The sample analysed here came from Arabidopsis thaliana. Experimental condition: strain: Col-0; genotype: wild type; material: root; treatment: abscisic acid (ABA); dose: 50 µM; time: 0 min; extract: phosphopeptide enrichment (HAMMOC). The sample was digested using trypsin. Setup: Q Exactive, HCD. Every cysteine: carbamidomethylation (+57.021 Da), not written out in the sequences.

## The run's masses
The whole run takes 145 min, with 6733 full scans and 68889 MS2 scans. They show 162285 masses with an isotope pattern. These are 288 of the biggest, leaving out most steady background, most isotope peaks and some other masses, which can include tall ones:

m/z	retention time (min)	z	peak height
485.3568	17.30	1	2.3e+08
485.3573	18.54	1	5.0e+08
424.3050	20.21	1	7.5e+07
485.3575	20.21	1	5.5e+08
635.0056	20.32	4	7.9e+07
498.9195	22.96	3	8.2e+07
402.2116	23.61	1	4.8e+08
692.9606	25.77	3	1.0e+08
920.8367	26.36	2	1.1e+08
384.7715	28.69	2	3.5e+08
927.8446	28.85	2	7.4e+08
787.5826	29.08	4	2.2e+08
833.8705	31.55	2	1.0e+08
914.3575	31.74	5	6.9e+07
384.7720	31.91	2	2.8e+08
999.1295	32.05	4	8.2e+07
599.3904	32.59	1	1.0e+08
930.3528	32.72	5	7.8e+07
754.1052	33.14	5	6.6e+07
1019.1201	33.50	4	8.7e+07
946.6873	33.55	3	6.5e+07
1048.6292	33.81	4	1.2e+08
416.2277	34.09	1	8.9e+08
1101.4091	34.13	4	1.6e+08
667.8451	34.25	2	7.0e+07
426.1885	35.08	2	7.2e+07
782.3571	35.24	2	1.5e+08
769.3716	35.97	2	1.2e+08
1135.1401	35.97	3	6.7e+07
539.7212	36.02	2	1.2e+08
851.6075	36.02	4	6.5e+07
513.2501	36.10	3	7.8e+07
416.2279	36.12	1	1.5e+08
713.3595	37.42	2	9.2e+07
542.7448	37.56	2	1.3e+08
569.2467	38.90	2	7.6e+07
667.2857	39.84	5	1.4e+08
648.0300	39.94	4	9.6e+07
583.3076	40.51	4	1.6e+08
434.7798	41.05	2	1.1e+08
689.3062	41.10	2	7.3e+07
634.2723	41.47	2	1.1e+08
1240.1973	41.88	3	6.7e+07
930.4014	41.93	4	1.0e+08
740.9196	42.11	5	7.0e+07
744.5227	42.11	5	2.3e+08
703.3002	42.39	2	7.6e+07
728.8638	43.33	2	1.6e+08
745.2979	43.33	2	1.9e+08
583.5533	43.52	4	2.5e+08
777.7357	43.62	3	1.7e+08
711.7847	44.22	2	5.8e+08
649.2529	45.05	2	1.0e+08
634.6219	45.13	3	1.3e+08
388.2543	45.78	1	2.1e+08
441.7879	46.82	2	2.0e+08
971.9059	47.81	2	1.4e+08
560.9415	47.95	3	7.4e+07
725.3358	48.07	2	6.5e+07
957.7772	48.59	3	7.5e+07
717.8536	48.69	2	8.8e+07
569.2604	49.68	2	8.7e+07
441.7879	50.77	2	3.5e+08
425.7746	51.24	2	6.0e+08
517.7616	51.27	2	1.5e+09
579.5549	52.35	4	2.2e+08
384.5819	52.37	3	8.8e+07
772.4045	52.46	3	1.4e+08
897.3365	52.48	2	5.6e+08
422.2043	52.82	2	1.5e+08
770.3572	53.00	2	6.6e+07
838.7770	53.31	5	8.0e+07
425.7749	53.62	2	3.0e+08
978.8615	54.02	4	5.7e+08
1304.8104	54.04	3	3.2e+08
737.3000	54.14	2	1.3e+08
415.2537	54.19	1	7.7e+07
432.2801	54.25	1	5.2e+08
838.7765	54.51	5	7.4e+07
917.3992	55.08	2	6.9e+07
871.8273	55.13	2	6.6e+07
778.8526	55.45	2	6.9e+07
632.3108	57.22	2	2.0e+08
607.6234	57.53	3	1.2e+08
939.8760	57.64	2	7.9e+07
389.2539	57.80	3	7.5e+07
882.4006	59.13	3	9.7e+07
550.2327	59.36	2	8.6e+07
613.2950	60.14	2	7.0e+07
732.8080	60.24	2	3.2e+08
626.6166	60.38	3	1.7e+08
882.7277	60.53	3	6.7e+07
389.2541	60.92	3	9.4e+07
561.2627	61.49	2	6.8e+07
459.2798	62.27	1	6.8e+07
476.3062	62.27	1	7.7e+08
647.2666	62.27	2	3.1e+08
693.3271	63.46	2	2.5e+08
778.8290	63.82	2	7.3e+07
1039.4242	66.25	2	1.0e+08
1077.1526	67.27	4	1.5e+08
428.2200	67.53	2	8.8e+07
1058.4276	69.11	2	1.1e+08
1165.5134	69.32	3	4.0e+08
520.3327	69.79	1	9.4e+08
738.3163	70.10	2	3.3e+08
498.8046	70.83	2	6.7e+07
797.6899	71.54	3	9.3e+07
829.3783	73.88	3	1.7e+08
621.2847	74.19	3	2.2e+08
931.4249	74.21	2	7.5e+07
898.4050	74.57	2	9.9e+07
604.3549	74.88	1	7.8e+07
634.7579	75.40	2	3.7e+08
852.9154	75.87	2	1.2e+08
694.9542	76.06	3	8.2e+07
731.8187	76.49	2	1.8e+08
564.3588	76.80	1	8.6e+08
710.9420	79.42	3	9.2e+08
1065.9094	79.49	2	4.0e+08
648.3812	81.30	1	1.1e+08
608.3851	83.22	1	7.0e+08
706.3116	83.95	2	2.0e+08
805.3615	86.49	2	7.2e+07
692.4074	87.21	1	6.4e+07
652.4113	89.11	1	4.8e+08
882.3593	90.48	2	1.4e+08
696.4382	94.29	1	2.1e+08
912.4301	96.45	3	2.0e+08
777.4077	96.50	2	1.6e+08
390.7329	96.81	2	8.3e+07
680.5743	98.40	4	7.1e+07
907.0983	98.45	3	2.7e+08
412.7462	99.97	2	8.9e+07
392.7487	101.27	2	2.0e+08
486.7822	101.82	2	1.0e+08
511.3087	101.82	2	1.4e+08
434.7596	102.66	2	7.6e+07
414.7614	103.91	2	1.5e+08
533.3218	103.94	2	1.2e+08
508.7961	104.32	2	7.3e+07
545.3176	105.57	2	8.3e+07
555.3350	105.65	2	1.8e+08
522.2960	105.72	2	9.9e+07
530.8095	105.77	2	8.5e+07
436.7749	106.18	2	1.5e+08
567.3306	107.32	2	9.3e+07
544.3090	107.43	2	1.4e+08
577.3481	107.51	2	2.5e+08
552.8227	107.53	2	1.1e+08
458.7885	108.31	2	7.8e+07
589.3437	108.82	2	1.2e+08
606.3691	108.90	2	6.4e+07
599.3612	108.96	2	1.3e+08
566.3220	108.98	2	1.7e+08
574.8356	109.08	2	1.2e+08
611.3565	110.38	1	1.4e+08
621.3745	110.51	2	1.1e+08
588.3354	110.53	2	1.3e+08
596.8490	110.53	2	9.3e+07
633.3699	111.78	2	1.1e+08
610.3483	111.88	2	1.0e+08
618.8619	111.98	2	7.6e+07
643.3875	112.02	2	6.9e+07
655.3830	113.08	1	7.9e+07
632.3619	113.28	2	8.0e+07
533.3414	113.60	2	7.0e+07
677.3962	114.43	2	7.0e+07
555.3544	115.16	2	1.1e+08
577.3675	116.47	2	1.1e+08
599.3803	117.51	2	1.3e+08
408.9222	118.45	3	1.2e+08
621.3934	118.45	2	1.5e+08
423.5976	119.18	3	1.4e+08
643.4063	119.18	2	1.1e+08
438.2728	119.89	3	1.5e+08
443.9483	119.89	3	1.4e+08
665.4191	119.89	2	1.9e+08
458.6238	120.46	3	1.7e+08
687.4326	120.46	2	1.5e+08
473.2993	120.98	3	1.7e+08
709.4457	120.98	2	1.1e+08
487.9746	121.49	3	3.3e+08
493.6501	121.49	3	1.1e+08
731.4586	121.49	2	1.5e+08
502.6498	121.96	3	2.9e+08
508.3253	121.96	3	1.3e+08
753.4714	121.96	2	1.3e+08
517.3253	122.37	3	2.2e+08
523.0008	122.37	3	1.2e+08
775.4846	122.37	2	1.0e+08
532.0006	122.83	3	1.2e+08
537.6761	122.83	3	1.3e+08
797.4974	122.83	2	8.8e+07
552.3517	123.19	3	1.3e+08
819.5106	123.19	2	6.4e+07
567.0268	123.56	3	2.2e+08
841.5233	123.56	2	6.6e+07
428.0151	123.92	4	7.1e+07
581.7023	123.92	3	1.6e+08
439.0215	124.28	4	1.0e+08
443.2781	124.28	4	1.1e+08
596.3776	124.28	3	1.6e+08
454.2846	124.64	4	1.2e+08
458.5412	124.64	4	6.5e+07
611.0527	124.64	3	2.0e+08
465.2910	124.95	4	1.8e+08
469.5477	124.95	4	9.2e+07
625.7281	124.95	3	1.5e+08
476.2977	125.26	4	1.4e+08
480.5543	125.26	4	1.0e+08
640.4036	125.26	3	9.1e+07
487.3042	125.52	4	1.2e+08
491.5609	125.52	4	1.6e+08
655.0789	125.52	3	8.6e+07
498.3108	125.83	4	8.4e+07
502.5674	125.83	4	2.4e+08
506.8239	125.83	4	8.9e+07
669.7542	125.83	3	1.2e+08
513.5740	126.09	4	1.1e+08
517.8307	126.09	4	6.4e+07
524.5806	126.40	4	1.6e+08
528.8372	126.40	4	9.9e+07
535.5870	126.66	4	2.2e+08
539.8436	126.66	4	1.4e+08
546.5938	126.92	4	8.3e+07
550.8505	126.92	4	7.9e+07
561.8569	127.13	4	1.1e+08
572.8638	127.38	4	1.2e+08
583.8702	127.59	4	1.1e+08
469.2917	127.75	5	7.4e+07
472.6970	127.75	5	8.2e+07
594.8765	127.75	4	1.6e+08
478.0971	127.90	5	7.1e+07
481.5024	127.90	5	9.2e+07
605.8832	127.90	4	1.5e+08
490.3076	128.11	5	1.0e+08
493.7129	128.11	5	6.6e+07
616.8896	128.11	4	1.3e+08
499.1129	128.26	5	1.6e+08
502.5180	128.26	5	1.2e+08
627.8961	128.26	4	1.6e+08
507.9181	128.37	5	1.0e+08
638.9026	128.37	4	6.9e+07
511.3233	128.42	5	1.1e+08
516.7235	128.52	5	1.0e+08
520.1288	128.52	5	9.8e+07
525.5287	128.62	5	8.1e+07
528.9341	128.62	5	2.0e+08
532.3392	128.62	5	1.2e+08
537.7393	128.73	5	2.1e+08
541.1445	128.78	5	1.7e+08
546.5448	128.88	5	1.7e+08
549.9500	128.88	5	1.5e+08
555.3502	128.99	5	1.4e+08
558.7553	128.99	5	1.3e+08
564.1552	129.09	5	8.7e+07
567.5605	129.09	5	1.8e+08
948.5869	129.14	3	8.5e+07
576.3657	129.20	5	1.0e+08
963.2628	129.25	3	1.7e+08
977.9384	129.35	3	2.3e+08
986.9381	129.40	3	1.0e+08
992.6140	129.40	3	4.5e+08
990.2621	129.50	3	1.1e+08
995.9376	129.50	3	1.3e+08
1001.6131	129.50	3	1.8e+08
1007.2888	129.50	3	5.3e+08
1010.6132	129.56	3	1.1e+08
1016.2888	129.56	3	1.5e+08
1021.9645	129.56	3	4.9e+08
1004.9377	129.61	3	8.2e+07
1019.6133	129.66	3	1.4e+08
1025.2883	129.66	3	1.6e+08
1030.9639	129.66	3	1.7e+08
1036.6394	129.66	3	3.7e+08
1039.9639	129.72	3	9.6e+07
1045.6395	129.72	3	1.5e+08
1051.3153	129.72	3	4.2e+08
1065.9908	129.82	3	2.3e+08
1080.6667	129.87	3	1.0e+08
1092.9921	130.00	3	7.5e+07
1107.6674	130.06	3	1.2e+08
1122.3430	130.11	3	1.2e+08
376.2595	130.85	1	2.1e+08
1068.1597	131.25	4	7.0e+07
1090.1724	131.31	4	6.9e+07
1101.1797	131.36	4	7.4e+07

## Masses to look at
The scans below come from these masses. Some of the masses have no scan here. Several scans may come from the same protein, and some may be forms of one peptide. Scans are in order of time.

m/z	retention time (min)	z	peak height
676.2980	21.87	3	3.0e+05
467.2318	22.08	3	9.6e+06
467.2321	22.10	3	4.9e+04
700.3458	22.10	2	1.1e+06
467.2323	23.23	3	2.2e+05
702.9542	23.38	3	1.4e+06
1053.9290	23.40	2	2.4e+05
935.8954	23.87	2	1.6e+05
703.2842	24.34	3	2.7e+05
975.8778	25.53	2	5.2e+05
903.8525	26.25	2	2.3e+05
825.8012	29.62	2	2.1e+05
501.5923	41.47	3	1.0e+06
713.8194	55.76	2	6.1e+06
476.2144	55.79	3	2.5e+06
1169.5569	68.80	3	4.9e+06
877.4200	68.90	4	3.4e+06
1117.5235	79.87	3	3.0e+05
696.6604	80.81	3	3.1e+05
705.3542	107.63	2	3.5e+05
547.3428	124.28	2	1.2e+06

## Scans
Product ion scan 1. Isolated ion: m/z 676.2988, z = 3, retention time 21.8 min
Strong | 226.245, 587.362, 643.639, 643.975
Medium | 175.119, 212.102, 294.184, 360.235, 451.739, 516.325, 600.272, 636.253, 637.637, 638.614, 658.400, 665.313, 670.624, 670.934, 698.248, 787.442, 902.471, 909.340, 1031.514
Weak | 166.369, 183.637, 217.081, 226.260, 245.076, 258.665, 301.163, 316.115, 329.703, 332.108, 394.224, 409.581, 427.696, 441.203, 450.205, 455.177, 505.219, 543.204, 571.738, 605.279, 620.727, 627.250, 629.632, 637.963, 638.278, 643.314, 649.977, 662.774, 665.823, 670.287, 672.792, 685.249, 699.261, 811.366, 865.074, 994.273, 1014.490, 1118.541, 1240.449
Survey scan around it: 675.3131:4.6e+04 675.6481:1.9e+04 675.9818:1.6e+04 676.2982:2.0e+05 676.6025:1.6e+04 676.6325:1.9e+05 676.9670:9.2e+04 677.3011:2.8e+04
Fragment matches:
175.119 → y1 +R
360.235 → y3 +GK
516.325 → y5 +GV
258.665 → y5^2+
587.362 → y6 +A
294.184 → y6^2+
658.400 → y7 +A
329.703 → y7^2+
787.442 → y8 +E
394.224 → y8^2+
902.471 → y9 +D
451.739 → y9^2+
1031.514 → y10 +E
1118.541 → y11 +S
301.163 → b3 +SGR
698.248 → b6 +TS[Phospho]E
909.340 → b8 +PN
455.177 → b8^2+
1240.449 → b11 +SED
620.727 → b11^2+
685.249 → b12^2+ +E
1014.490 → y10-17
600.272 → b6-98
811.366 → b8-98
571.738 → b11-98^2+
636.253 → b12-98^2+
643.639 → p-98^3+
670.624 → p-17^3+
212.102 → int(PN)
217.081 → int(SE)
245.076 → int(ED)
316.115 → int(DEA)
332.108 → int(SED)
543.204 → int(PNSED)
643.975 → p-98^3+ isotope
Rank 1: SGRTS[Phospho]EPNSEDEAAGVGKR
Probability correct: 0.55
Next best: SGRT[Phospho]SEPNSEDEAAGVGKR, 0.30; S[Phospho]GRTSEPNSEDEAAGVGKR, 0.10
The site of the modification is ambiguous.
From: Serrate RNA effector molecule (SE, Q9ZVD0)

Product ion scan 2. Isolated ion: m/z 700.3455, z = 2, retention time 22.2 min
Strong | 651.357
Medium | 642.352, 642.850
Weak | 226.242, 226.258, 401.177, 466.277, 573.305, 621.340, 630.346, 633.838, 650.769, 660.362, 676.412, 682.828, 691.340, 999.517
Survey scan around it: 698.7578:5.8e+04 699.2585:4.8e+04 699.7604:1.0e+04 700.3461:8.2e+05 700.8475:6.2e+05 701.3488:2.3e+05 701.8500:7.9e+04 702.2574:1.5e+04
Fragment matches:
466.277 → y4
676.412 → y6 +PL
999.517 → y8 +RS[Phospho]
401.177 → b3 +ERD
651.357 → p-98^2+
691.340 → p-18^2+
Rank 1: ERDRS[Phospho]PLPPPR
Probability correct: 0.90
From: Serrate RNA effector molecule (SE, Q9ZVD0)

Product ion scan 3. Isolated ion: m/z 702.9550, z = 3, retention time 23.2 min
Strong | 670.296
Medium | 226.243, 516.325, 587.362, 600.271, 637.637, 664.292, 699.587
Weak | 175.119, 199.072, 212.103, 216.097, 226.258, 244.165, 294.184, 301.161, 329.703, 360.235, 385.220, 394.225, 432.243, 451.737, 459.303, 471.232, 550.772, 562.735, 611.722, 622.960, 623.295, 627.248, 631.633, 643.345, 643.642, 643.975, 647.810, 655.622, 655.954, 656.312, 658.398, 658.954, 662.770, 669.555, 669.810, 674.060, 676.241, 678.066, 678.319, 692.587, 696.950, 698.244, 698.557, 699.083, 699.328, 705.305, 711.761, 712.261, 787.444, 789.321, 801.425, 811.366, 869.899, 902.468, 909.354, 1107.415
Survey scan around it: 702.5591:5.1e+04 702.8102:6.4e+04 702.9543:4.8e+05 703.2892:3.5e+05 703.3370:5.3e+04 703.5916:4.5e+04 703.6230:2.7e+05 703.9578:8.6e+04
Fragment matches:
175.119 → y1 +R
360.235 → y3 +GK
459.303 → y4 +V
516.325 → y5 +G
587.362 → y6 +A
294.184 → y6^2+
658.398 → y7 +A
329.703 → y7^2+
787.444 → y8 +E
394.225 → y8^2+
902.468 → y9 +D
451.737 → y9^2+
705.305 → y13^2+
301.161 → b3 +SGR
698.244 → b6 +TS[Phospho]E
909.354 → b8 +PN
385.220 → y8-18^2+
550.772 → y11-98^2+
656.312 → y13-98^2+
471.232 → b5-98
600.271 → b6-98
811.366 → b8-98
1107.415 → b10-98
611.722 → b11-98^2+
676.241 → b12-98^2+
711.761 → b13-98^2+
670.296 → p-98^3+
696.950 → p-18^3+
212.103 → int(PN)
712.261 → b13-98^2+ isotope
Rank 1: SGRTS[Phospho]EPNS[Phospho]EDEAAGVGKR
Probability correct: 0.55
Next best: SGRT[Phospho]SEPNS[Phospho]EDEAAGVGKR, 0.40; S[Phospho]GRTSEPNS[Phospho]EDEAAGVGKR, 0.05
The site of the modification is ambiguous.
From: Serrate RNA effector molecule (SE, Q9ZVD0)

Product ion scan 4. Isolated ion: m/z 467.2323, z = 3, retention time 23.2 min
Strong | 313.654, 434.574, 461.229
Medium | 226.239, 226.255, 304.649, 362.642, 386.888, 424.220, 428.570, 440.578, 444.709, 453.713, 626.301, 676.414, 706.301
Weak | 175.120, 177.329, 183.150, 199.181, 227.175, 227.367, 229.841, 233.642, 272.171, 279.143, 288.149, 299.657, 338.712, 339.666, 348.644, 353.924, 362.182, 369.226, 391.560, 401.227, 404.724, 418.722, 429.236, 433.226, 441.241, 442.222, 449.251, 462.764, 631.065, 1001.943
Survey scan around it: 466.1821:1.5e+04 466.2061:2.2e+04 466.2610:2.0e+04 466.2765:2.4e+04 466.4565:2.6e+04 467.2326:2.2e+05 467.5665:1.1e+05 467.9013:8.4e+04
Fragment matches:
175.120 → y1 +R
272.171 → y2 +P
369.226 → y3 +P
233.642 → y4^2+ +P
676.414 → y6 +PL
338.712 → y6^2+
424.220 → y10^3+
279.143 → b4^2+
362.642 → b5^2+ +S[Phospho]
449.251 → y4-17
626.301 → b5-98
313.654 → b5-98^2+
362.182 → b6-98^2+
418.722 → b7-98^2+
434.574 → p-98^3+
461.229 → p-18^3+
Rank 1: ERDRS[Phospho]PLPPPR
Probability correct: 0.99
From: Serrate RNA effector molecule (SE, Q9ZVD0)

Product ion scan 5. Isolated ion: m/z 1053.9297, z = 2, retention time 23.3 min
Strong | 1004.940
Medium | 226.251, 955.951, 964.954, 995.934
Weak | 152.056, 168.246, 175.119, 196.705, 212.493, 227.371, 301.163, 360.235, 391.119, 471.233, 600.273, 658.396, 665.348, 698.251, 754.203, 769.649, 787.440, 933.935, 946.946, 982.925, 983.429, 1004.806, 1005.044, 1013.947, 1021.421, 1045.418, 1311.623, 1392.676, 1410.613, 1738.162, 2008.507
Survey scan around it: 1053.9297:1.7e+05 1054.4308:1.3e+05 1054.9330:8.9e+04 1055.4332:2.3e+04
Fragment matches:
175.119 → y1 +R
360.235 → y3 +GK
658.396 → y7
787.440 → y8 +E
301.163 → b3 +SGR
698.251 → b6 +TS[Phospho]E
1311.623 → y13-98
471.233 → b5-98
600.273 → b6-98
1004.940 → p-98^2+
1045.418 → p-17^2+
Rank 1: SGRTS[Phospho]EPNS[Phospho]EDEAAGVGKR
Probability correct: 0.45
Next best: SGRT[Phospho]SEPNS[Phospho]EDEAAGVGKR, 0.35; S[Phospho]GRTSEPNS[Phospho]EDEAAGVGKR, 0.10
The site of the modification is ambiguous.
From: Serrate RNA effector molecule (SE, Q9ZVD0)

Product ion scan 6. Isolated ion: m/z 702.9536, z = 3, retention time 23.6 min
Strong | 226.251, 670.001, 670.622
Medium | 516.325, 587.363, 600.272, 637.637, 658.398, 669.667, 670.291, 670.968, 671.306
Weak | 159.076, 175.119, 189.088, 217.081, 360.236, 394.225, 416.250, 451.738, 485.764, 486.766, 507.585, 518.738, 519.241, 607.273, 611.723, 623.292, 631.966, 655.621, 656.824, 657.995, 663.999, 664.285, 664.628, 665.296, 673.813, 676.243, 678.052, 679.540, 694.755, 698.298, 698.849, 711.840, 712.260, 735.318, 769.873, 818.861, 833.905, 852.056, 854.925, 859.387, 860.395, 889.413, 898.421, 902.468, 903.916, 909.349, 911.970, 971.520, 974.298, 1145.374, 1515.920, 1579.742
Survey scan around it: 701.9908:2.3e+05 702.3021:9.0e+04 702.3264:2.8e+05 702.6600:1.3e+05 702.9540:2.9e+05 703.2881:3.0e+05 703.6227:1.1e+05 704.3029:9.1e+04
Fragment matches:
175.119 → y1 +R
360.236 → y3 +GK
516.325 → y5 +GV
587.363 → y6 +A
658.398 → y7 +A
394.225 → y8^2+ +E
902.468 → y9 +D
451.738 → y9^2+
909.349 → b8
600.272 → b6-98
611.723 → b11-98^2+
676.243 → b12-98^2+
670.291 → p-98^3+
670.622 → p-98^3+ isotope
Rank 1: SGRTS[Phospho]EPNS[Phospho]EDEAAGVGKR
Probability correct: 0.45
Next best: S[Phospho]GRTSEPNS[Phospho]EDEAAGVGKR, 0.40; SGRT[Phospho]SEPNS[Phospho]EDEAAGVGKR, 0.10
The site of the modification is ambiguous.
From: Serrate RNA effector molecule (SE, Q9ZVD0)

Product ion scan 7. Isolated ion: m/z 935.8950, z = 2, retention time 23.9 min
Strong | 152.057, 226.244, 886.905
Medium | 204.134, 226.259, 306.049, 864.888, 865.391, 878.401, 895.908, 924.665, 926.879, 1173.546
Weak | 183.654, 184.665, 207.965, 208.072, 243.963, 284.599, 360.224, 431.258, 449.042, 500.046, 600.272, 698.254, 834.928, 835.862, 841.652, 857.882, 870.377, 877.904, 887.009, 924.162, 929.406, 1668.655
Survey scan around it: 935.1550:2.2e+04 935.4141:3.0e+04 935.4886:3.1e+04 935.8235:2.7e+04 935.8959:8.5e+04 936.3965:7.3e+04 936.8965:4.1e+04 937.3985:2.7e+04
Fragment matches:
204.134 → y2 +GK
360.224 → y4 +GV
431.258 → y5 +A
1173.546 → y12
698.254 → b6
600.272 → b6-98
886.905 → p-98^2+
926.879 → p-18^2+
Rank 1: S[Phospho]GRTSEPNSEDEAAGVGK
Probability correct: 0.40
Next best: SGRTS[Phospho]EPNSEDEAAGVGK, 0.10; SGRT[Phospho]SEPNSEDEAAGVGK, 0.05
The site of the modification is ambiguous.
From: Serrate RNA effector molecule (SE, Q9ZVD0), if the peptide is right

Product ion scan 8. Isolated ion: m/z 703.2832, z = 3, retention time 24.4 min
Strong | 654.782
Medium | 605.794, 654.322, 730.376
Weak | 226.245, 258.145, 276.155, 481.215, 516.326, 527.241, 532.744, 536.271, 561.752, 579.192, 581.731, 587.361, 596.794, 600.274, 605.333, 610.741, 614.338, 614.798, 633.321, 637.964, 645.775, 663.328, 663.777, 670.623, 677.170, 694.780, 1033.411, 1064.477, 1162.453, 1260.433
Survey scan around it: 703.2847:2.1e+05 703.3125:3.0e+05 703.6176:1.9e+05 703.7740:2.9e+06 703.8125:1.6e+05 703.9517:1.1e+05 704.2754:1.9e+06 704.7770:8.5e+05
Fragment matches:
516.326 → y5
587.361 → y6 +A
600.274 → b6-98
670.623 → p-98^3+
Rank 1: S[Phospho]GRTSEPN[Deamidated]S[Phospho]EDEAAGVGKR
Probability correct: 0.35
Next best: SGRTS[Phospho]EPNS[Phospho]EDEAAGVGKR picked at isotope +1, 0.10; S[Phospho]GRTSEPNS[Phospho]EDEAAGVGKR picked at isotope +1, 0.10
From: Serrate RNA effector molecule (SE, Q9ZVD0), if the peptide is right

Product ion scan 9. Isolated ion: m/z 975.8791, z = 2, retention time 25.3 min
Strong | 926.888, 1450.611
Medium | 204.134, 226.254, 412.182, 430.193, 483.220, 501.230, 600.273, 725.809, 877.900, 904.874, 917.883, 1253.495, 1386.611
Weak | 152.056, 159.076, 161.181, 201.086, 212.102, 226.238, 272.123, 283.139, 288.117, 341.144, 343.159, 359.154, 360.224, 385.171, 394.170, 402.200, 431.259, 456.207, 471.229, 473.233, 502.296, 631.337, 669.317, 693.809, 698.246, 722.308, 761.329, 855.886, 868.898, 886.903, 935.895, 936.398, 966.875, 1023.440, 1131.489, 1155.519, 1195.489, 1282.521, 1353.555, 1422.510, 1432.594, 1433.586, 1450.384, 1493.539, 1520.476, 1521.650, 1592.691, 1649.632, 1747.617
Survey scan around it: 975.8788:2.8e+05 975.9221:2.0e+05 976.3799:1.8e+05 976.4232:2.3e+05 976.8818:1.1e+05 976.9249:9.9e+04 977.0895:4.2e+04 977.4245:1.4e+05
Fragment matches:
204.134 → y2 +GK
360.224 → y4 +GV
431.259 → y5 +A
502.296 → y6 +A
631.337 → y7 +E
1253.495 → y12
698.246 → b6
1520.476 → b13
1747.617 → b16 +AGV
1155.519 → y12-98
471.229 → b5-98
600.273 → b6-98
1422.510 → b13-98
1493.539 → b14-98
1649.632 → b16-98
926.888 → p-98^2+
966.875 → p-18^2+
272.123 → int(EAA)
341.144 → int(EPN)
Rank 1: SGRTS[Phospho]EPNS[Phospho]EDEAAGVGK
Probability correct: 0.45
Next best: S[Phospho]GRTSEPNS[Phospho]EDEAAGVGK, 0.40
The site of the modification is ambiguous.
From: Serrate RNA effector molecule (SE, Q9ZVD0)
Apparently also in the isolation window: ASAEAAPASGDSDVNM[Oxidation]QDAK, charge 2, m/z 975.92; its peaks: b2 159.076, b4 359.154, b5 430.193, b6 501.230, b8 669.317, y6 722.308, y8 936.398, y9 1023.440, y11 1195.489, y12 1282.521, y13 1353.555, y14 1450.611, y15 1521.650

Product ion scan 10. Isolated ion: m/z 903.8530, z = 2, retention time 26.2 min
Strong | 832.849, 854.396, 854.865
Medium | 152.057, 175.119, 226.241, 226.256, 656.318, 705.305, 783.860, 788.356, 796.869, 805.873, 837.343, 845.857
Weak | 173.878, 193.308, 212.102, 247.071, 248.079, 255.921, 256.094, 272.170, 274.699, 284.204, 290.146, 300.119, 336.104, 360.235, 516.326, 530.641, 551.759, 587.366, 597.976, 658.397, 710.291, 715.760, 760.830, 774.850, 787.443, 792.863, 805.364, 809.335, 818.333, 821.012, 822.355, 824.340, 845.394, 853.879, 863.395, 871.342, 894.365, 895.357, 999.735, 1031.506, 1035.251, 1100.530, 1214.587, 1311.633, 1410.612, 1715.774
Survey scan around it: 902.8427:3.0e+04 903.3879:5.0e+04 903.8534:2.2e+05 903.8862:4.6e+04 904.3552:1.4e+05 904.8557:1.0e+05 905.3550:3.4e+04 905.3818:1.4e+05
Fragment matches:
175.119 → y1 +R
360.235 → y3 +GK
516.326 → y5 +GV
587.366 → y6 +A
658.397 → y7 +A
787.443 → y8 +E
1031.506 → y10 +ED
705.305 → y13^2+ +PNS[Phospho]
1100.530 → y11-98
1214.587 → y12-98
1311.633 → y13-98
656.318 → y13-98^2+
760.830 → y14-18^2+
300.119 → b3-98
854.865 → p-98^2+
Rank 1: T[Phospho]SEPNS[Phospho]EDEAAGVGKR
Probability correct: 0.60
Next best: TS[Phospho]EPNS[Phospho]EDEAAGVGKR, 0.40
The site of the modification is ambiguous.
From: Serrate RNA effector molecule (SE, Q9ZVD0)

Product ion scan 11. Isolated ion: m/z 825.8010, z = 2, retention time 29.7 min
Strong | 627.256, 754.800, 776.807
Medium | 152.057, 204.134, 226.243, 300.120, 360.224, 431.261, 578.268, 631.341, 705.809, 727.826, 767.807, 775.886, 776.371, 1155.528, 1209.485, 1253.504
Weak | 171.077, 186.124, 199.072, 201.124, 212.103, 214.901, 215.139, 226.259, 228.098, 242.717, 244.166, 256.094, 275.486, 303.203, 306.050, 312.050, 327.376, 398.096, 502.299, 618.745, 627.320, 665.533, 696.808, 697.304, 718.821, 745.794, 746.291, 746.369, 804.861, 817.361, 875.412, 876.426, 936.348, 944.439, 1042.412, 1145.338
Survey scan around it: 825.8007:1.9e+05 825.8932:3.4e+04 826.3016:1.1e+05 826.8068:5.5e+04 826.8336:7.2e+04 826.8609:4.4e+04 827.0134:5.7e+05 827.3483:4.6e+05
Fragment matches:
204.134 → y2 +GK
303.203 → y3 +V
360.224 → y4 +G
431.261 → y5 +A
502.299 → y6 +A
631.341 → y7 +E
746.369 → y8 +D
875.412 → y9 +E
1042.412 → y10 +S[Phospho]
1253.504 → y12 +PN
627.256 → y12^2+
398.096 → b3 +T[Phospho]SE
186.124 → y2-18
944.439 → y10-98
1155.528 → y12-98
578.268 → y12-98^2+
618.745 → y12-17^2+
171.077 → b2-98
300.120 → b3-98
776.807 → p-98^2+
212.103 → int(PN)
Rank 1: T[Phospho]SEPNS[Phospho]EDEAAGVGK
Probability correct: 0.60
Next best: TS[Phospho]EPNS[Phospho]EDEAAGVGK, 0.40
The site of the modification is ambiguous.
From: Serrate RNA effector molecule (SE, Q9ZVD0)

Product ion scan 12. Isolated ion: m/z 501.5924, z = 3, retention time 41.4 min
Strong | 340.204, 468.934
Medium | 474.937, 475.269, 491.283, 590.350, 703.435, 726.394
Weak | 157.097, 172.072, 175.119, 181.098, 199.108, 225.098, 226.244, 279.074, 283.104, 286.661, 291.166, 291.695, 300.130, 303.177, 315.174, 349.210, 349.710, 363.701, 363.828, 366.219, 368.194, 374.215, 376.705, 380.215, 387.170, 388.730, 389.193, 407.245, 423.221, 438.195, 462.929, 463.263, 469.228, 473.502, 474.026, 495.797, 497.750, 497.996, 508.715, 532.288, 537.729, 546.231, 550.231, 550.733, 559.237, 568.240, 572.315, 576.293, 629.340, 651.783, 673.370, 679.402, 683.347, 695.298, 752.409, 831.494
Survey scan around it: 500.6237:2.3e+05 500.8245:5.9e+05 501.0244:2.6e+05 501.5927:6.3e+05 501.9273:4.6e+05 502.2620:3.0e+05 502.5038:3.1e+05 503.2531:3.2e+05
Fragment matches:
175.119 → y1 +R
532.288 → y4 +PPY
629.340 → y5 +P
315.174 → y5^2+
726.394 → y6 +P
363.701 → y6^2+
389.193 → b6^2+
438.195 → y7-18^2+
679.402 → b6-98
340.204 → b6-98^2+
388.730 → b7-98^2+
468.934 → p-98^3+
Rank 1: RRPSLS[Phospho]PPPPYR
Probability correct: 0.80
Next best: RRPS[Phospho]LSPPPPYR, 0.05
The site of the modification is ambiguous.
From: Serrate RNA effector molecule (SE, Q9ZVD0)
Apparently also in the isolation window: GNQLVSLGSK, charge 2, m/z 501.78; its peaks: b2 172.072, y3 291.166, b3 300.130, y5 491.283, y6 590.350, y7 703.435, y8 831.494

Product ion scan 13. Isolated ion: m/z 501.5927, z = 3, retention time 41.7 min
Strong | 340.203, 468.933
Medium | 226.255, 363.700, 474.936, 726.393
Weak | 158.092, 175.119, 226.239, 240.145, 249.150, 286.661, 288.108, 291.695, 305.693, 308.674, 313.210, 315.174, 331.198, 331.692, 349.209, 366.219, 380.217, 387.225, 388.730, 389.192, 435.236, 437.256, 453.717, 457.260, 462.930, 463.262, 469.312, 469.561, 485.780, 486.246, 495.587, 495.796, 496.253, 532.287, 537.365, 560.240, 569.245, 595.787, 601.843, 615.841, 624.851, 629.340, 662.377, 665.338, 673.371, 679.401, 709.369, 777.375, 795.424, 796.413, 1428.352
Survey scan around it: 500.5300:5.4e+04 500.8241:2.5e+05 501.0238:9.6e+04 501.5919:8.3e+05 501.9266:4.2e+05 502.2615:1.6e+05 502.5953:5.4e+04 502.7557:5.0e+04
Fragment matches:
175.119 → y1 +R
435.236 → y3 +PY
532.287 → y4 +P
629.340 → y5 +P
315.174 → y5^2+
726.393 → y6 +P
363.700 → y6^2+
595.787 → y10^2+
313.210 → b2 +RR
249.150 → b4^2+ +PS
305.693 → b5^2+ +L
777.375 → b6 +S[Phospho]
389.192 → b6^2+
486.246 → b8^2+ +PP
158.092 → y1-17
709.369 → y6-17
624.851 → y11-98^2+
240.145 → b4-18^2+
679.401 → b6-98
340.203 → b6-98^2+
388.730 → b7-98^2+
437.256 → b8-98^2+
485.780 → b9-98^2+
615.841 → b11-98^2+
468.933 → p-98^3+
495.587 → p-18^3+
Rank 1: RRPSLS[Phospho]PPPPYR
Probability correct: 0.90
Next best: RRPS[Phospho]LSPPPPYR, 0.10
The site of the modification is ambiguous.
From: Serrate RNA effector molecule (SE, Q9ZVD0)

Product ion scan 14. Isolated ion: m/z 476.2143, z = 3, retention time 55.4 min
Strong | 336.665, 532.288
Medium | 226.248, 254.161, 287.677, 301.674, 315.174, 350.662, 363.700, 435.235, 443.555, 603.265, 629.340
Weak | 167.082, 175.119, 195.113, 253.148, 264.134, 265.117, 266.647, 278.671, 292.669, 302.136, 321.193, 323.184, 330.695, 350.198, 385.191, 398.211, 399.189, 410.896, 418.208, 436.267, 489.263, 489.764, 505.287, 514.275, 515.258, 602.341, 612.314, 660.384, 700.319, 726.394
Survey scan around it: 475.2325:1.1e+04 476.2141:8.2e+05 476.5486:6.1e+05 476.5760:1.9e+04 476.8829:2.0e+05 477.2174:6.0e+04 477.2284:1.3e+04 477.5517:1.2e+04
Compared with scan 13, this peptide measures about 76.14 Da lighter. The peaks in common include scan 13's y1, y3, y4, y5, y5^2+, y6 and y6^2+.
Fragment matches:
175.119 → y1 +R
435.235 → y3 +PY
532.288 → y4 +P
266.647 → y4^2+
629.340 → y5 +P
315.174 → y5^2+
726.394 → y6 +P
363.700 → y6^2+
254.161 → b2 +RP
418.208 → y3-17
514.275 → y4-18
515.258 → y4-17
612.314 → y5-17
398.211 → y7-98^2+
323.184 → b3-98
436.267 → b4-98
603.265 → b5-98
302.136 → b5-98^2+
700.319 → b6-98
350.662 → b6-98^2+
399.189 → b7-98^2+
443.555 → p-98^3+
195.113 → int(PP)
Rank 1: RPS[Phospho]LS[Phospho]PPPPYR
Probability correct: 0.99
From: Serrate RNA effector molecule (SE, Q9ZVD0)

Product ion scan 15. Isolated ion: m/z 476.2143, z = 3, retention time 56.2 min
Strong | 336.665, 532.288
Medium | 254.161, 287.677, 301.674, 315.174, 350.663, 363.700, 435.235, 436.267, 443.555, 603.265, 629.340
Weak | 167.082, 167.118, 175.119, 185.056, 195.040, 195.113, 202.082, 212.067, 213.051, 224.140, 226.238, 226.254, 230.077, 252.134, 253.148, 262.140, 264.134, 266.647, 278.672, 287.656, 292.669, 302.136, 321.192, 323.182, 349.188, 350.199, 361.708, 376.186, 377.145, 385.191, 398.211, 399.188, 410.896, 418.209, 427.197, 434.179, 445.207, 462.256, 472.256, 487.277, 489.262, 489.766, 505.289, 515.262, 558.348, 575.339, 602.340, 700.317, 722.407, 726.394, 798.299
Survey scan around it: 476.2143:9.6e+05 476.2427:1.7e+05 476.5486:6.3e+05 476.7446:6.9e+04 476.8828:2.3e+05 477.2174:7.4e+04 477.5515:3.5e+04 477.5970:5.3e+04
Same precursor as scan 14. The peaks in common include scan 14's y1, y3, y4, y4^2+, y5, y5^2+, y6 and y6^2+.
Fragment matches:
175.119 → y1 +R
435.235 → y3 +PY
532.288 → y4 +P
266.647 → y4^2+
629.340 → y5 +P
315.174 → y5^2+
726.394 → y6 +P
363.700 → y6^2+
254.161 → b2 +RP
798.299 → b6
418.209 → y3-17
515.262 → y4-17
398.211 → y7-98^2+
323.182 → b3-98
436.267 → b4-98
603.265 → b5-98
302.136 → b5-98^2+
700.317 → b6-98
350.663 → b6-98^2+
399.188 → b7-98^2+
443.555 → p-98^3+
167.118 → int(PP-28)
195.113 → int(PP)
Rank 1: RPS[Phospho]LS[Phospho]PPPPYR
Probability correct: 0.99
From: Serrate RNA effector molecule (SE, Q9ZVD0)

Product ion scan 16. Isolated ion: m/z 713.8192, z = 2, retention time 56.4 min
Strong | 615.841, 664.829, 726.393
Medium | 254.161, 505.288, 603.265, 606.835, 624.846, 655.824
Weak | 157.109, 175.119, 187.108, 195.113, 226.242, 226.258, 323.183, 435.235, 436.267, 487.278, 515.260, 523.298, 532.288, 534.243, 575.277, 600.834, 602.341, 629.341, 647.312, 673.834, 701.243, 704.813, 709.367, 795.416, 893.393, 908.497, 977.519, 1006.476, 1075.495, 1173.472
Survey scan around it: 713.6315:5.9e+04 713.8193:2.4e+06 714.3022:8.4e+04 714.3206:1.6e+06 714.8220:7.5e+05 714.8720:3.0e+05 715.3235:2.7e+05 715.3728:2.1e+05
The same neutral mass as scan 14, in a different charge state. Recurring here: that scan's b2, y1, y3, y4, y5 and y6.
Fragment matches:
175.119 → y1 +R
435.235 → y3 +PY
532.288 → y4 +P
629.341 → y5 +P
726.393 → y6 +P
893.393 → y7 +S[Phospho]
1006.476 → y8 +L
1173.472 → y9 +S[Phospho]
254.161 → b2 +RP
534.243 → b4 +S[Phospho]L
701.243 → b5 +S[Phospho]
157.109 → y1-18
515.260 → y4-17
709.367 → y6-17
795.416 → y7-98
908.497 → y8-98
1075.495 → y9-98
323.183 → b3-98
436.267 → b4-98
603.265 → b5-98
664.829 → p-98^2+
704.813 → p-18^2+
195.113 → int(PP)
Rank 1: RPS[Phospho]LS[Phospho]PPPPYR
Probability correct: 0.99
From: Serrate RNA effector molecule (SE, Q9ZVD0)

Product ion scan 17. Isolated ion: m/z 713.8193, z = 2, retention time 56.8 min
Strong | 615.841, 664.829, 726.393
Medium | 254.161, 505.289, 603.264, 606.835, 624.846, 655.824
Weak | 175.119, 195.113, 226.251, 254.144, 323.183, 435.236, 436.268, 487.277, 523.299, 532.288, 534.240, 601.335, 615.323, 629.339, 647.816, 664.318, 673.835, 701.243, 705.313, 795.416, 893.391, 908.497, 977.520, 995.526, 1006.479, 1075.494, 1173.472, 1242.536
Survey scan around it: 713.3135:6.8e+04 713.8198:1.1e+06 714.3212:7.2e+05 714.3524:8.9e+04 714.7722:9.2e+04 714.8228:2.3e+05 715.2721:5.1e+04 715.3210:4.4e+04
Same precursor as scan 16 and at about the same time. Shared peaks include scan 16's y1, y3, y4, y5, y6, y7, y8 and y9.
Fragment matches:
175.119 → y1 +R
435.236 → y3 +PY
532.288 → y4 +P
629.339 → y5 +P
726.393 → y6 +P
893.391 → y7 +S[Phospho]
1006.479 → y8 +L
1173.472 → y9 +S[Phospho]
254.161 → b2 +RP
534.240 → b4 +S[Phospho]L
701.243 → b5 +S[Phospho]
795.416 → y7-98
908.497 → y8-98
1075.494 → y9-98
323.183 → b3-98
436.268 → b4-98
603.264 → b5-98
664.829 → p-98^2+
195.113 → int(PP)
Rank 1: RPS[Phospho]LS[Phospho]PPPPYR
Probability correct: 0.98
From: Serrate RNA effector molecule (SE, Q9ZVD0)

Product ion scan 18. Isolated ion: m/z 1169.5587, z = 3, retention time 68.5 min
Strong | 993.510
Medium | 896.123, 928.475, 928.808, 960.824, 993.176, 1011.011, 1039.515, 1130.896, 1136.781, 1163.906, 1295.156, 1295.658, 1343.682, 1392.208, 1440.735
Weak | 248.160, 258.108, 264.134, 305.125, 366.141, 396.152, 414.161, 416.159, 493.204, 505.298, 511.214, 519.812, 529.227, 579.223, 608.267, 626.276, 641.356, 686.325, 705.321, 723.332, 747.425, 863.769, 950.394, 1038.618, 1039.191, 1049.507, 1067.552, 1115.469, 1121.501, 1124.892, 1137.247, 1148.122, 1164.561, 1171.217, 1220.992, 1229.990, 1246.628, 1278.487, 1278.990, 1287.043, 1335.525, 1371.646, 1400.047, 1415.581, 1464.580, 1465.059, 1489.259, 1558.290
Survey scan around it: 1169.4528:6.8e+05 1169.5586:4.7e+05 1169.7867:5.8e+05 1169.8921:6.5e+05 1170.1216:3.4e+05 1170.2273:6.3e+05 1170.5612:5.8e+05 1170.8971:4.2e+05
Fragment matches:
1038.618 → y8
519.812 → y8^2+
641.356 → y10^2+ +QD
1011.011 → y16^2+
1067.552 → y17^2+ +L
1246.628 → y21^2+
1295.156 → y22^2+ +P
1343.682 → y23^2+ +P
1392.208 → y24^2+ +P
1440.735 → y25^2+ +P
1489.259 → y26^2+ +P
258.108 → b3-18
529.227 → b6-98
626.276 → b7-98
723.332 → b8-98
1295.658 → y22^2+ isotope
Rank 1: STSSS[Phospho]PPPPPPSSSLPQQEQEQDQQQLPLRR
Probability correct: 0.45
Next best: S[Phospho]TSSSPPPPPPSSSLPQQEQEQDQQQLPLRR, 0.20; STSS[Phospho]SPPPPPPSSSLPQQEQEQDQQQLPLRR, 0.15; STS[Phospho]SSPPPPPPSSSLPQQEQEQDQQQLPLRR, 0.05
The site of the modification is ambiguous.
From: Serrate RNA effector molecule (SE, Q9ZVD0)

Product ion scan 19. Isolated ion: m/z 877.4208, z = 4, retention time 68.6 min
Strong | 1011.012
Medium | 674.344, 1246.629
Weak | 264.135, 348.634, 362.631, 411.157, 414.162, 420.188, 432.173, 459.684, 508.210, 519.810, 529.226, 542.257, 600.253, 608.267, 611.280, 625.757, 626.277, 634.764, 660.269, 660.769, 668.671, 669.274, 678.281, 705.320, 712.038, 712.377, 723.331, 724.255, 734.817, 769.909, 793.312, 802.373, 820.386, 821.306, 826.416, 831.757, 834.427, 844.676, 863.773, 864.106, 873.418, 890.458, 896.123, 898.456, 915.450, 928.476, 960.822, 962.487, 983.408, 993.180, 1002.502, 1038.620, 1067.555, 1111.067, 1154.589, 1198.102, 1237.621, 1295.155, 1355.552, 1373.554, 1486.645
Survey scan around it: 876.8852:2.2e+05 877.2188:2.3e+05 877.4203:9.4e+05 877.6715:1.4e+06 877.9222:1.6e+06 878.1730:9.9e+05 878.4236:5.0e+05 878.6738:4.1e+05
Fragment matches:
1038.620 → y8
519.810 → y8^2+
769.909 → y12^2+
834.427 → y13^2+ +E
898.456 → y14^2+ +Q
962.487 → y15^2+ +Q
1011.012 → y16^2+ +P
674.344 → y16^3+
1067.555 → y17^2+ +L
712.038 → y17^3+
1111.067 → y18^2+ +S
1154.589 → y19^2+ +S
1198.102 → y20^2+ +S
1246.629 → y21^2+ +P
1295.155 → y22^2+ +P
863.773 → y22^3+
896.123 → y23^3+ +P
928.476 → y24^3+ +P
960.822 → y25^3+ +P
993.180 → y26^3+ +P
724.255 → b7
821.306 → b8 +P
1373.554 → b14
1486.645 → b15 +L
1002.502 → y16-17^2+
1237.621 → y21-18^2+
432.173 → b5-98
529.226 → b6-98
626.277 → b7-98
723.331 → b8-98
820.386 → b9-98
1355.552 → b14-18
793.312 → a8
611.280 → int(PQQEQ)
712.377 → y17^3+ isotope
864.106 → y22^3+ isotope
Rank 1: STSSS[Phospho]PPPPPPSSSLPQQEQEQDQQQLPLRR
Probability correct: 0.50
Next best: S[Phospho]TSSSPPPPPPSSSLPQQEQEQDQQQLPLRR, 0.35; STSS[Phospho]SPPPPPPSSSLPQQEQEQDQQQLPLRR, 0.10; STS[Phospho]SSPPPPPPSSSLPQQEQEQDQQQLPLRR, 0.05
The site of the modification is ambiguous.
From: Serrate RNA effector molecule (SE, Q9ZVD0)

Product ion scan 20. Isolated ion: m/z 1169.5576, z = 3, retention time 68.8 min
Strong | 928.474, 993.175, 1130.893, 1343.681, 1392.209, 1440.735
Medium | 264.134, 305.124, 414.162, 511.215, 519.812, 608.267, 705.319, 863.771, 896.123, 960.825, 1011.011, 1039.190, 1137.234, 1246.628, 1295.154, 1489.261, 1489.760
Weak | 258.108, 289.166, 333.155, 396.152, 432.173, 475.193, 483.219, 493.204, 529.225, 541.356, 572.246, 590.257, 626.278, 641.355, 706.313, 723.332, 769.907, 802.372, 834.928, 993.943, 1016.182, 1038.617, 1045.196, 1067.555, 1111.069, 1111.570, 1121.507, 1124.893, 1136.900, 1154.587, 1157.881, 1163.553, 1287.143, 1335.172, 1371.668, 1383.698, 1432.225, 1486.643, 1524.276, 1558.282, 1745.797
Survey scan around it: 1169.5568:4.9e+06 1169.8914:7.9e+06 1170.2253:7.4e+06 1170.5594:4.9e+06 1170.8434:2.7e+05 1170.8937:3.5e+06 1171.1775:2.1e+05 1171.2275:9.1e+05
Fragment matches:
541.356 → y4
1038.617 → y8
519.812 → y8^2+
641.355 → y10^2+ +QD
769.907 → y12^2+ +QE
1011.011 → y16^2+
1067.555 → y17^2+ +L
1111.069 → y18^2+ +S
1154.587 → y19^2+ +S
1246.628 → y21^2+ +PS
1295.154 → y22^2+ +P
1343.681 → y23^2+ +P
1392.209 → y24^2+ +P
1440.735 → y25^2+ +P
1489.261 → y26^2+ +P
1486.643 → b15
1335.172 → y23-17^2+
1383.698 → y24-17^2+
1432.225 → y25-17^2+
1524.276 → y27-17^2+
258.108 → b3-98
432.173 → b5-98
529.225 → b6-98
626.278 → b7-98
723.332 → b8-98
1136.900 → p-98^3+
1163.553 → p-18^3+
483.219 → int(PQQE)
1111.570 → y18^2+ isotope
1137.234 → p-98^3+ isotope
1489.760 → y26^2+ isotope
Rank 1: S[Phospho]TSSSPPPPPPSSSLPQQEQEQDQQQLPLRR
Probability correct: 0.35
Next best: STSSS[Phospho]PPPPPPSSSLPQQEQEQDQQQLPLRR, 0.35; STSS[Phospho]SPPPPPPSSSLPQQEQEQDQQQLPLRR, 0.15; STS[Phospho]SSPPPPPPSSSLPQQEQEQDQQQLPLRR, 0.05
The site of the modification is ambiguous.
From: Serrate RNA effector molecule (SE, Q9ZVD0)

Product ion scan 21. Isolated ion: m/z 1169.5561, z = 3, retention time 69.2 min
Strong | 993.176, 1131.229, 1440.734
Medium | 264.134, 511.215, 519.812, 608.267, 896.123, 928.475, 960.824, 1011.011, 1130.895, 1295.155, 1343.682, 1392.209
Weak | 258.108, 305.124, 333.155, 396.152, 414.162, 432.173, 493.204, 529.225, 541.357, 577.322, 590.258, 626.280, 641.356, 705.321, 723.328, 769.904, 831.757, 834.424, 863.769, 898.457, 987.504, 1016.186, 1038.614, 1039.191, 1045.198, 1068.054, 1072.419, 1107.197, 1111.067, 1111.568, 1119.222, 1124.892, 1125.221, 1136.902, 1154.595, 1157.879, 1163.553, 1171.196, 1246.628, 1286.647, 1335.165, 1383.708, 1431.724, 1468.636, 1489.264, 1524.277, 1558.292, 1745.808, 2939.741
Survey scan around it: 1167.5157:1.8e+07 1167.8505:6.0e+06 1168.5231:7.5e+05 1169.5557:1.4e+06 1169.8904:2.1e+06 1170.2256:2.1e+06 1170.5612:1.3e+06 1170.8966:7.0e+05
Fragment matches:
541.357 → y4
1038.614 → y8
519.812 → y8^2+
577.322 → y9^2+ +D
641.356 → y10^2+ +Q
769.904 → y12^2+ +QE
834.424 → y13^2+ +E
898.457 → y14^2+ +Q
1011.011 → y16^2+ +PQ
1111.067 → y18^2+ +SL
1154.595 → y19^2+ +S
1246.628 → y21^2+ +PS
1295.155 → y22^2+ +P
1343.682 → y23^2+ +P
1392.209 → y24^2+ +P
1440.734 → y25^2+ +P
1489.264 → y26^2+ +P
1286.647 → y22-17^2+
1335.165 → y23-17^2+
1431.724 → y25-18^2+
258.108 → b3-18
432.173 → b5-98
529.225 → b6-98
626.280 → b7-98
723.328 → b8-98
1468.636 → b15-18
1136.902 → p-98^3+
1163.553 → p-18^3+
1111.568 → y18^2+ isotope
Rank 1: STSSS[Phospho]PPPPPPSSSLPQQEQEQDQQQLPLRR
Probability correct: 0.55
Next best: STSS[Phospho]SPPPPPPSSSLPQQEQEQDQQQLPLRR, 0.20; S[Phospho]TSSSPPPPPPSSSLPQQEQEQDQQQLPLRR, 0.15; STS[Phospho]SSPPPPPPSSSLPQQEQEQDQQQLPLRR, 0.10
The site of the modification is ambiguous.
From: Serrate RNA effector molecule (SE, Q9ZVD0)

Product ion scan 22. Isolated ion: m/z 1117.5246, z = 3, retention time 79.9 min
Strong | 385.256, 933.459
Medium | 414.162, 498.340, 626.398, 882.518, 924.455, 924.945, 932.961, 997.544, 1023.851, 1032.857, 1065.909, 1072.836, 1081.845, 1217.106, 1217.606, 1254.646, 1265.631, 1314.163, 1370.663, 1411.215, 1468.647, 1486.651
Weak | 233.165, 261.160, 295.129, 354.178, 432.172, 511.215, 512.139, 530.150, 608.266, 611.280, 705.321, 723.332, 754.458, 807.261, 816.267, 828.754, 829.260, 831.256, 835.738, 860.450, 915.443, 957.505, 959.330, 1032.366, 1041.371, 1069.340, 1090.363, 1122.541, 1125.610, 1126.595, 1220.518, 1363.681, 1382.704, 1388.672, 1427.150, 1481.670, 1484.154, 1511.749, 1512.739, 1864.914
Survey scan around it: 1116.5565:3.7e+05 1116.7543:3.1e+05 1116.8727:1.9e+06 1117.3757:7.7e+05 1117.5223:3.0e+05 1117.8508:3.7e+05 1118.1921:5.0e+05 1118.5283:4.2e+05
Fragment matches:
385.256 → y3 +PLR
498.340 → y4 +L
626.398 → y5 +Q
754.458 → y6 +Q
882.518 → y7 +Q
997.544 → y8 +D
1125.610 → y9 +Q
1254.646 → y10 +E
1382.704 → y11 +Q
1511.749 → y12 +E
1864.914 → y15 +PQQ
932.961 → y15^2+
1217.106 → y21^2+
1265.631 → y22^2+ +P
1314.163 → y23^2+ +P
1411.215 → y25^2+ +PP
530.150 → b5
1486.651 → b15
924.455 → y15-17^2+
432.172 → b5-98
512.139 → b5-18
723.332 → b8-98
1388.672 → b15-98
1468.647 → b15-18
354.178 → int(PQQ)
611.280 → int(PQQEQ)
933.459 → y15^2+ isotope
1217.606 → y21^2+ isotope
1512.739 → y12 isotope
Rank 1: S[Phospho]TSSSPPPPPPSSSLPQQEQEQDQQQLPLR
Probability correct: 0.35
Next best: STSSS[Phospho]PPPPPPSSSLPQQEQEQDQQQLPLR, 0.25; STS[Phospho]SSPPPPPPSSSLPQQEQEQDQQQLPLR, 0.20; ST[Phospho]SSSPPPPPPSSSLPQQEQEQDQQQLPLR, 0.10
The site of the modification is ambiguous.
From: Serrate RNA effector molecule (SE, Q9ZVD0)

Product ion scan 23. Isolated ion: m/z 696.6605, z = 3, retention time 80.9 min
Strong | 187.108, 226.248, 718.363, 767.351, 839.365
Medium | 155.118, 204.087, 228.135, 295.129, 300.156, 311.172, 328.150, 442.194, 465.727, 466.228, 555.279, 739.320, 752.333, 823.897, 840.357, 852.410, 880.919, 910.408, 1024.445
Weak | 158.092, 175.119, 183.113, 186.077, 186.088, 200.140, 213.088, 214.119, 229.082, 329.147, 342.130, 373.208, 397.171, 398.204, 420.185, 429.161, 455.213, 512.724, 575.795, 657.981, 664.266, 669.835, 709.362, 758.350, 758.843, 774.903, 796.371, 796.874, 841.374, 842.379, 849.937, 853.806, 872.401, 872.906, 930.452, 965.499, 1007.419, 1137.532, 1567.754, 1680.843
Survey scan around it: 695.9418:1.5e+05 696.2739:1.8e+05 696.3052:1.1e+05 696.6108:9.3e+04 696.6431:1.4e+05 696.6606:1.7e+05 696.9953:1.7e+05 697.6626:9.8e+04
Fragment matches:
373.208 → y3 +PEK
187.108 → y3^2+
1137.532 → y9
767.351 → y13^2+
823.897 → y14^2+ +L
880.919 → y15^2+ +N
930.452 → y16^2+ +V
229.082 → b2 +[Acetyl]-AD
328.150 → b3 +V
442.194 → b4 +N
555.279 → b5 +L
669.835 → y12-98^2+
718.363 → y13-98^2+
758.350 → y13-18^2+
758.843 → y13-17^2+
774.903 → y14-98^2+
872.401 → y15-17^2+
300.156 → a3
200.140 → int(NL-28)
214.119 → int(VN)
228.135 → int(NL)
329.147 → int(DVN)
397.171 → int(PPSD)
872.906 → y15-17^2+ isotope
Rank 1: [Acetyl]-ADVNLPPSDS[Phospho]VDNRLPEK
Probability correct: 0.80
Next best: [Acetyl]-ADVNLPPS[Phospho]DSVDNRLPEK, 0.05
The site of the modification is ambiguous.
From: Serrate RNA effector molecule (SE, Q9ZVD0)

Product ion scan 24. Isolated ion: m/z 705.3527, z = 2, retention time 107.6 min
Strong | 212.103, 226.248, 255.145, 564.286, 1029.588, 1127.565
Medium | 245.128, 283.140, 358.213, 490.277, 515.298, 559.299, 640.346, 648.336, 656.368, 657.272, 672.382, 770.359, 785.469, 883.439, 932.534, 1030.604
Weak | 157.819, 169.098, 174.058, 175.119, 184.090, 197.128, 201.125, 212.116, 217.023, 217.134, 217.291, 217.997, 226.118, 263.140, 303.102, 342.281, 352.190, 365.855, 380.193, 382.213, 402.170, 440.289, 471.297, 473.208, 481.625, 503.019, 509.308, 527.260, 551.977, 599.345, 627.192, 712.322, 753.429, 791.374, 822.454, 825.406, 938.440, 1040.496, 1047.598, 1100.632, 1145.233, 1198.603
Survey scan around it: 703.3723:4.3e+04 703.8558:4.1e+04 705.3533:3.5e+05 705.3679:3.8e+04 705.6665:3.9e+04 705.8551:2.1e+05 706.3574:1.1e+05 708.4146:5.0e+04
Fragment matches:
175.119 → y1 +R
490.277 → y4 +PAF
657.272 → y5 +S[Phospho]
770.359 → y6 +L
883.439 → y7 +L
1127.565 → y9 +PF
564.286 → y9^2+
1198.603 → y10 +A
648.336 → y11^2+ +P
212.103 → b3 +GGP
283.140 → b4 +A
380.193 → b5 +P
527.260 → b6 +F
640.346 → b7 +L
753.429 → b8 +L
559.299 → y5-98
672.382 → y6-98
785.469 → y7-98
932.534 → y8-98
1029.588 → y9-98
515.298 → y9-98^2+
1100.632 → y10-98
599.345 → y11-98^2+
822.454 → b9-98
255.145 → a4
656.368 → p-98^2+
169.098 → int(PA)
217.134 → int(PF-28)
226.118 → int(GPA)
245.128 → int(PF)
358.213 → int(PFL)
471.297 → int(PFLL)
Rank 1: GGPAPFLLS[Phospho]PAFR
Probability correct: 0.99
From: Serrate RNA effector molecule (SE, Q9ZVD0)

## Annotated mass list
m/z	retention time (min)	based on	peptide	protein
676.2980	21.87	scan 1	SGRTS[Phospho]EPNSEDEAAGVGKR (site uncertain)	SE
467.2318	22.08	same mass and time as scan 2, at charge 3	ERDRS[Phospho]PLPPPR	SE
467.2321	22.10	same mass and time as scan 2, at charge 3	ERDRS[Phospho]PLPPPR	SE
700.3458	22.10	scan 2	ERDRS[Phospho]PLPPPR	SE
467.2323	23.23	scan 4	ERDRS[Phospho]PLPPPR	SE
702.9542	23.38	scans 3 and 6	SGRTS[Phospho]EPNS[Phospho]EDEAAGVGKR (site uncertain)	SE
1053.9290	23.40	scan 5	SGRTS[Phospho]EPNS[Phospho]EDEAAGVGKR (site uncertain)	SE
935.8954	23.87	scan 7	S[Phospho]GRTSEPNSEDEAAGVGK (only a guess)	SE, if the peptide is right
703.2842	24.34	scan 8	S[Phospho]GRTSEPN[Deamidated]S[Phospho]EDEAAGVGKR (only a guess)	SE, if the peptide is right
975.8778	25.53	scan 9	SGRTS[Phospho]EPNS[Phospho]EDEAAGVGK (site uncertain)	SE
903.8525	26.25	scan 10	T[Phospho]SEPNS[Phospho]EDEAAGVGKR (site uncertain)	SE
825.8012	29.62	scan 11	T[Phospho]SEPNS[Phospho]EDEAAGVGK (site uncertain)	SE
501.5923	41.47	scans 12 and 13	RRPSLS[Phospho]PPPPYR (site uncertain)	SE
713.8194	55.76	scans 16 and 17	RPS[Phospho]LS[Phospho]PPPPYR	SE
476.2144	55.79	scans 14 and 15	RPS[Phospho]LS[Phospho]PPPPYR	SE
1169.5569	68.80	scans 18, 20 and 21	STSSS[Phospho]PPPPPPSSSLPQQEQEQDQQQLPLRR (site uncertain)	SE
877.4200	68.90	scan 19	STSSS[Phospho]PPPPPPSSSLPQQEQEQDQQQLPLRR (site uncertain)	SE
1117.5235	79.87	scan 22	S[Phospho]TSSSPPPPPPSSSLPQQEQEQDQQQLPLR (site uncertain)	SE
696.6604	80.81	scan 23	[Acetyl]-ADVNLPPSDS[Phospho]VDNRLPEK (site uncertain)	SE
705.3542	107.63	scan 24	GGPAPFLLS[Phospho]PAFR	SE
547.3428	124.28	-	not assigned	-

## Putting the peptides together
- Scans 1, 2, 3, 4, 5, 6, 9, 10, 11, 12, 13, 14, 15, 16, 17, 18, 19, 20, 21, 22, 23 and 24: 11 peptides of Serrate RNA effector molecule (SE, Q9ZVD0). These scans cover residues 2-50, 72-82, 87-98, 291-309 and 681-693 of its 720 residues. Scans 7 and 8 may belong here too.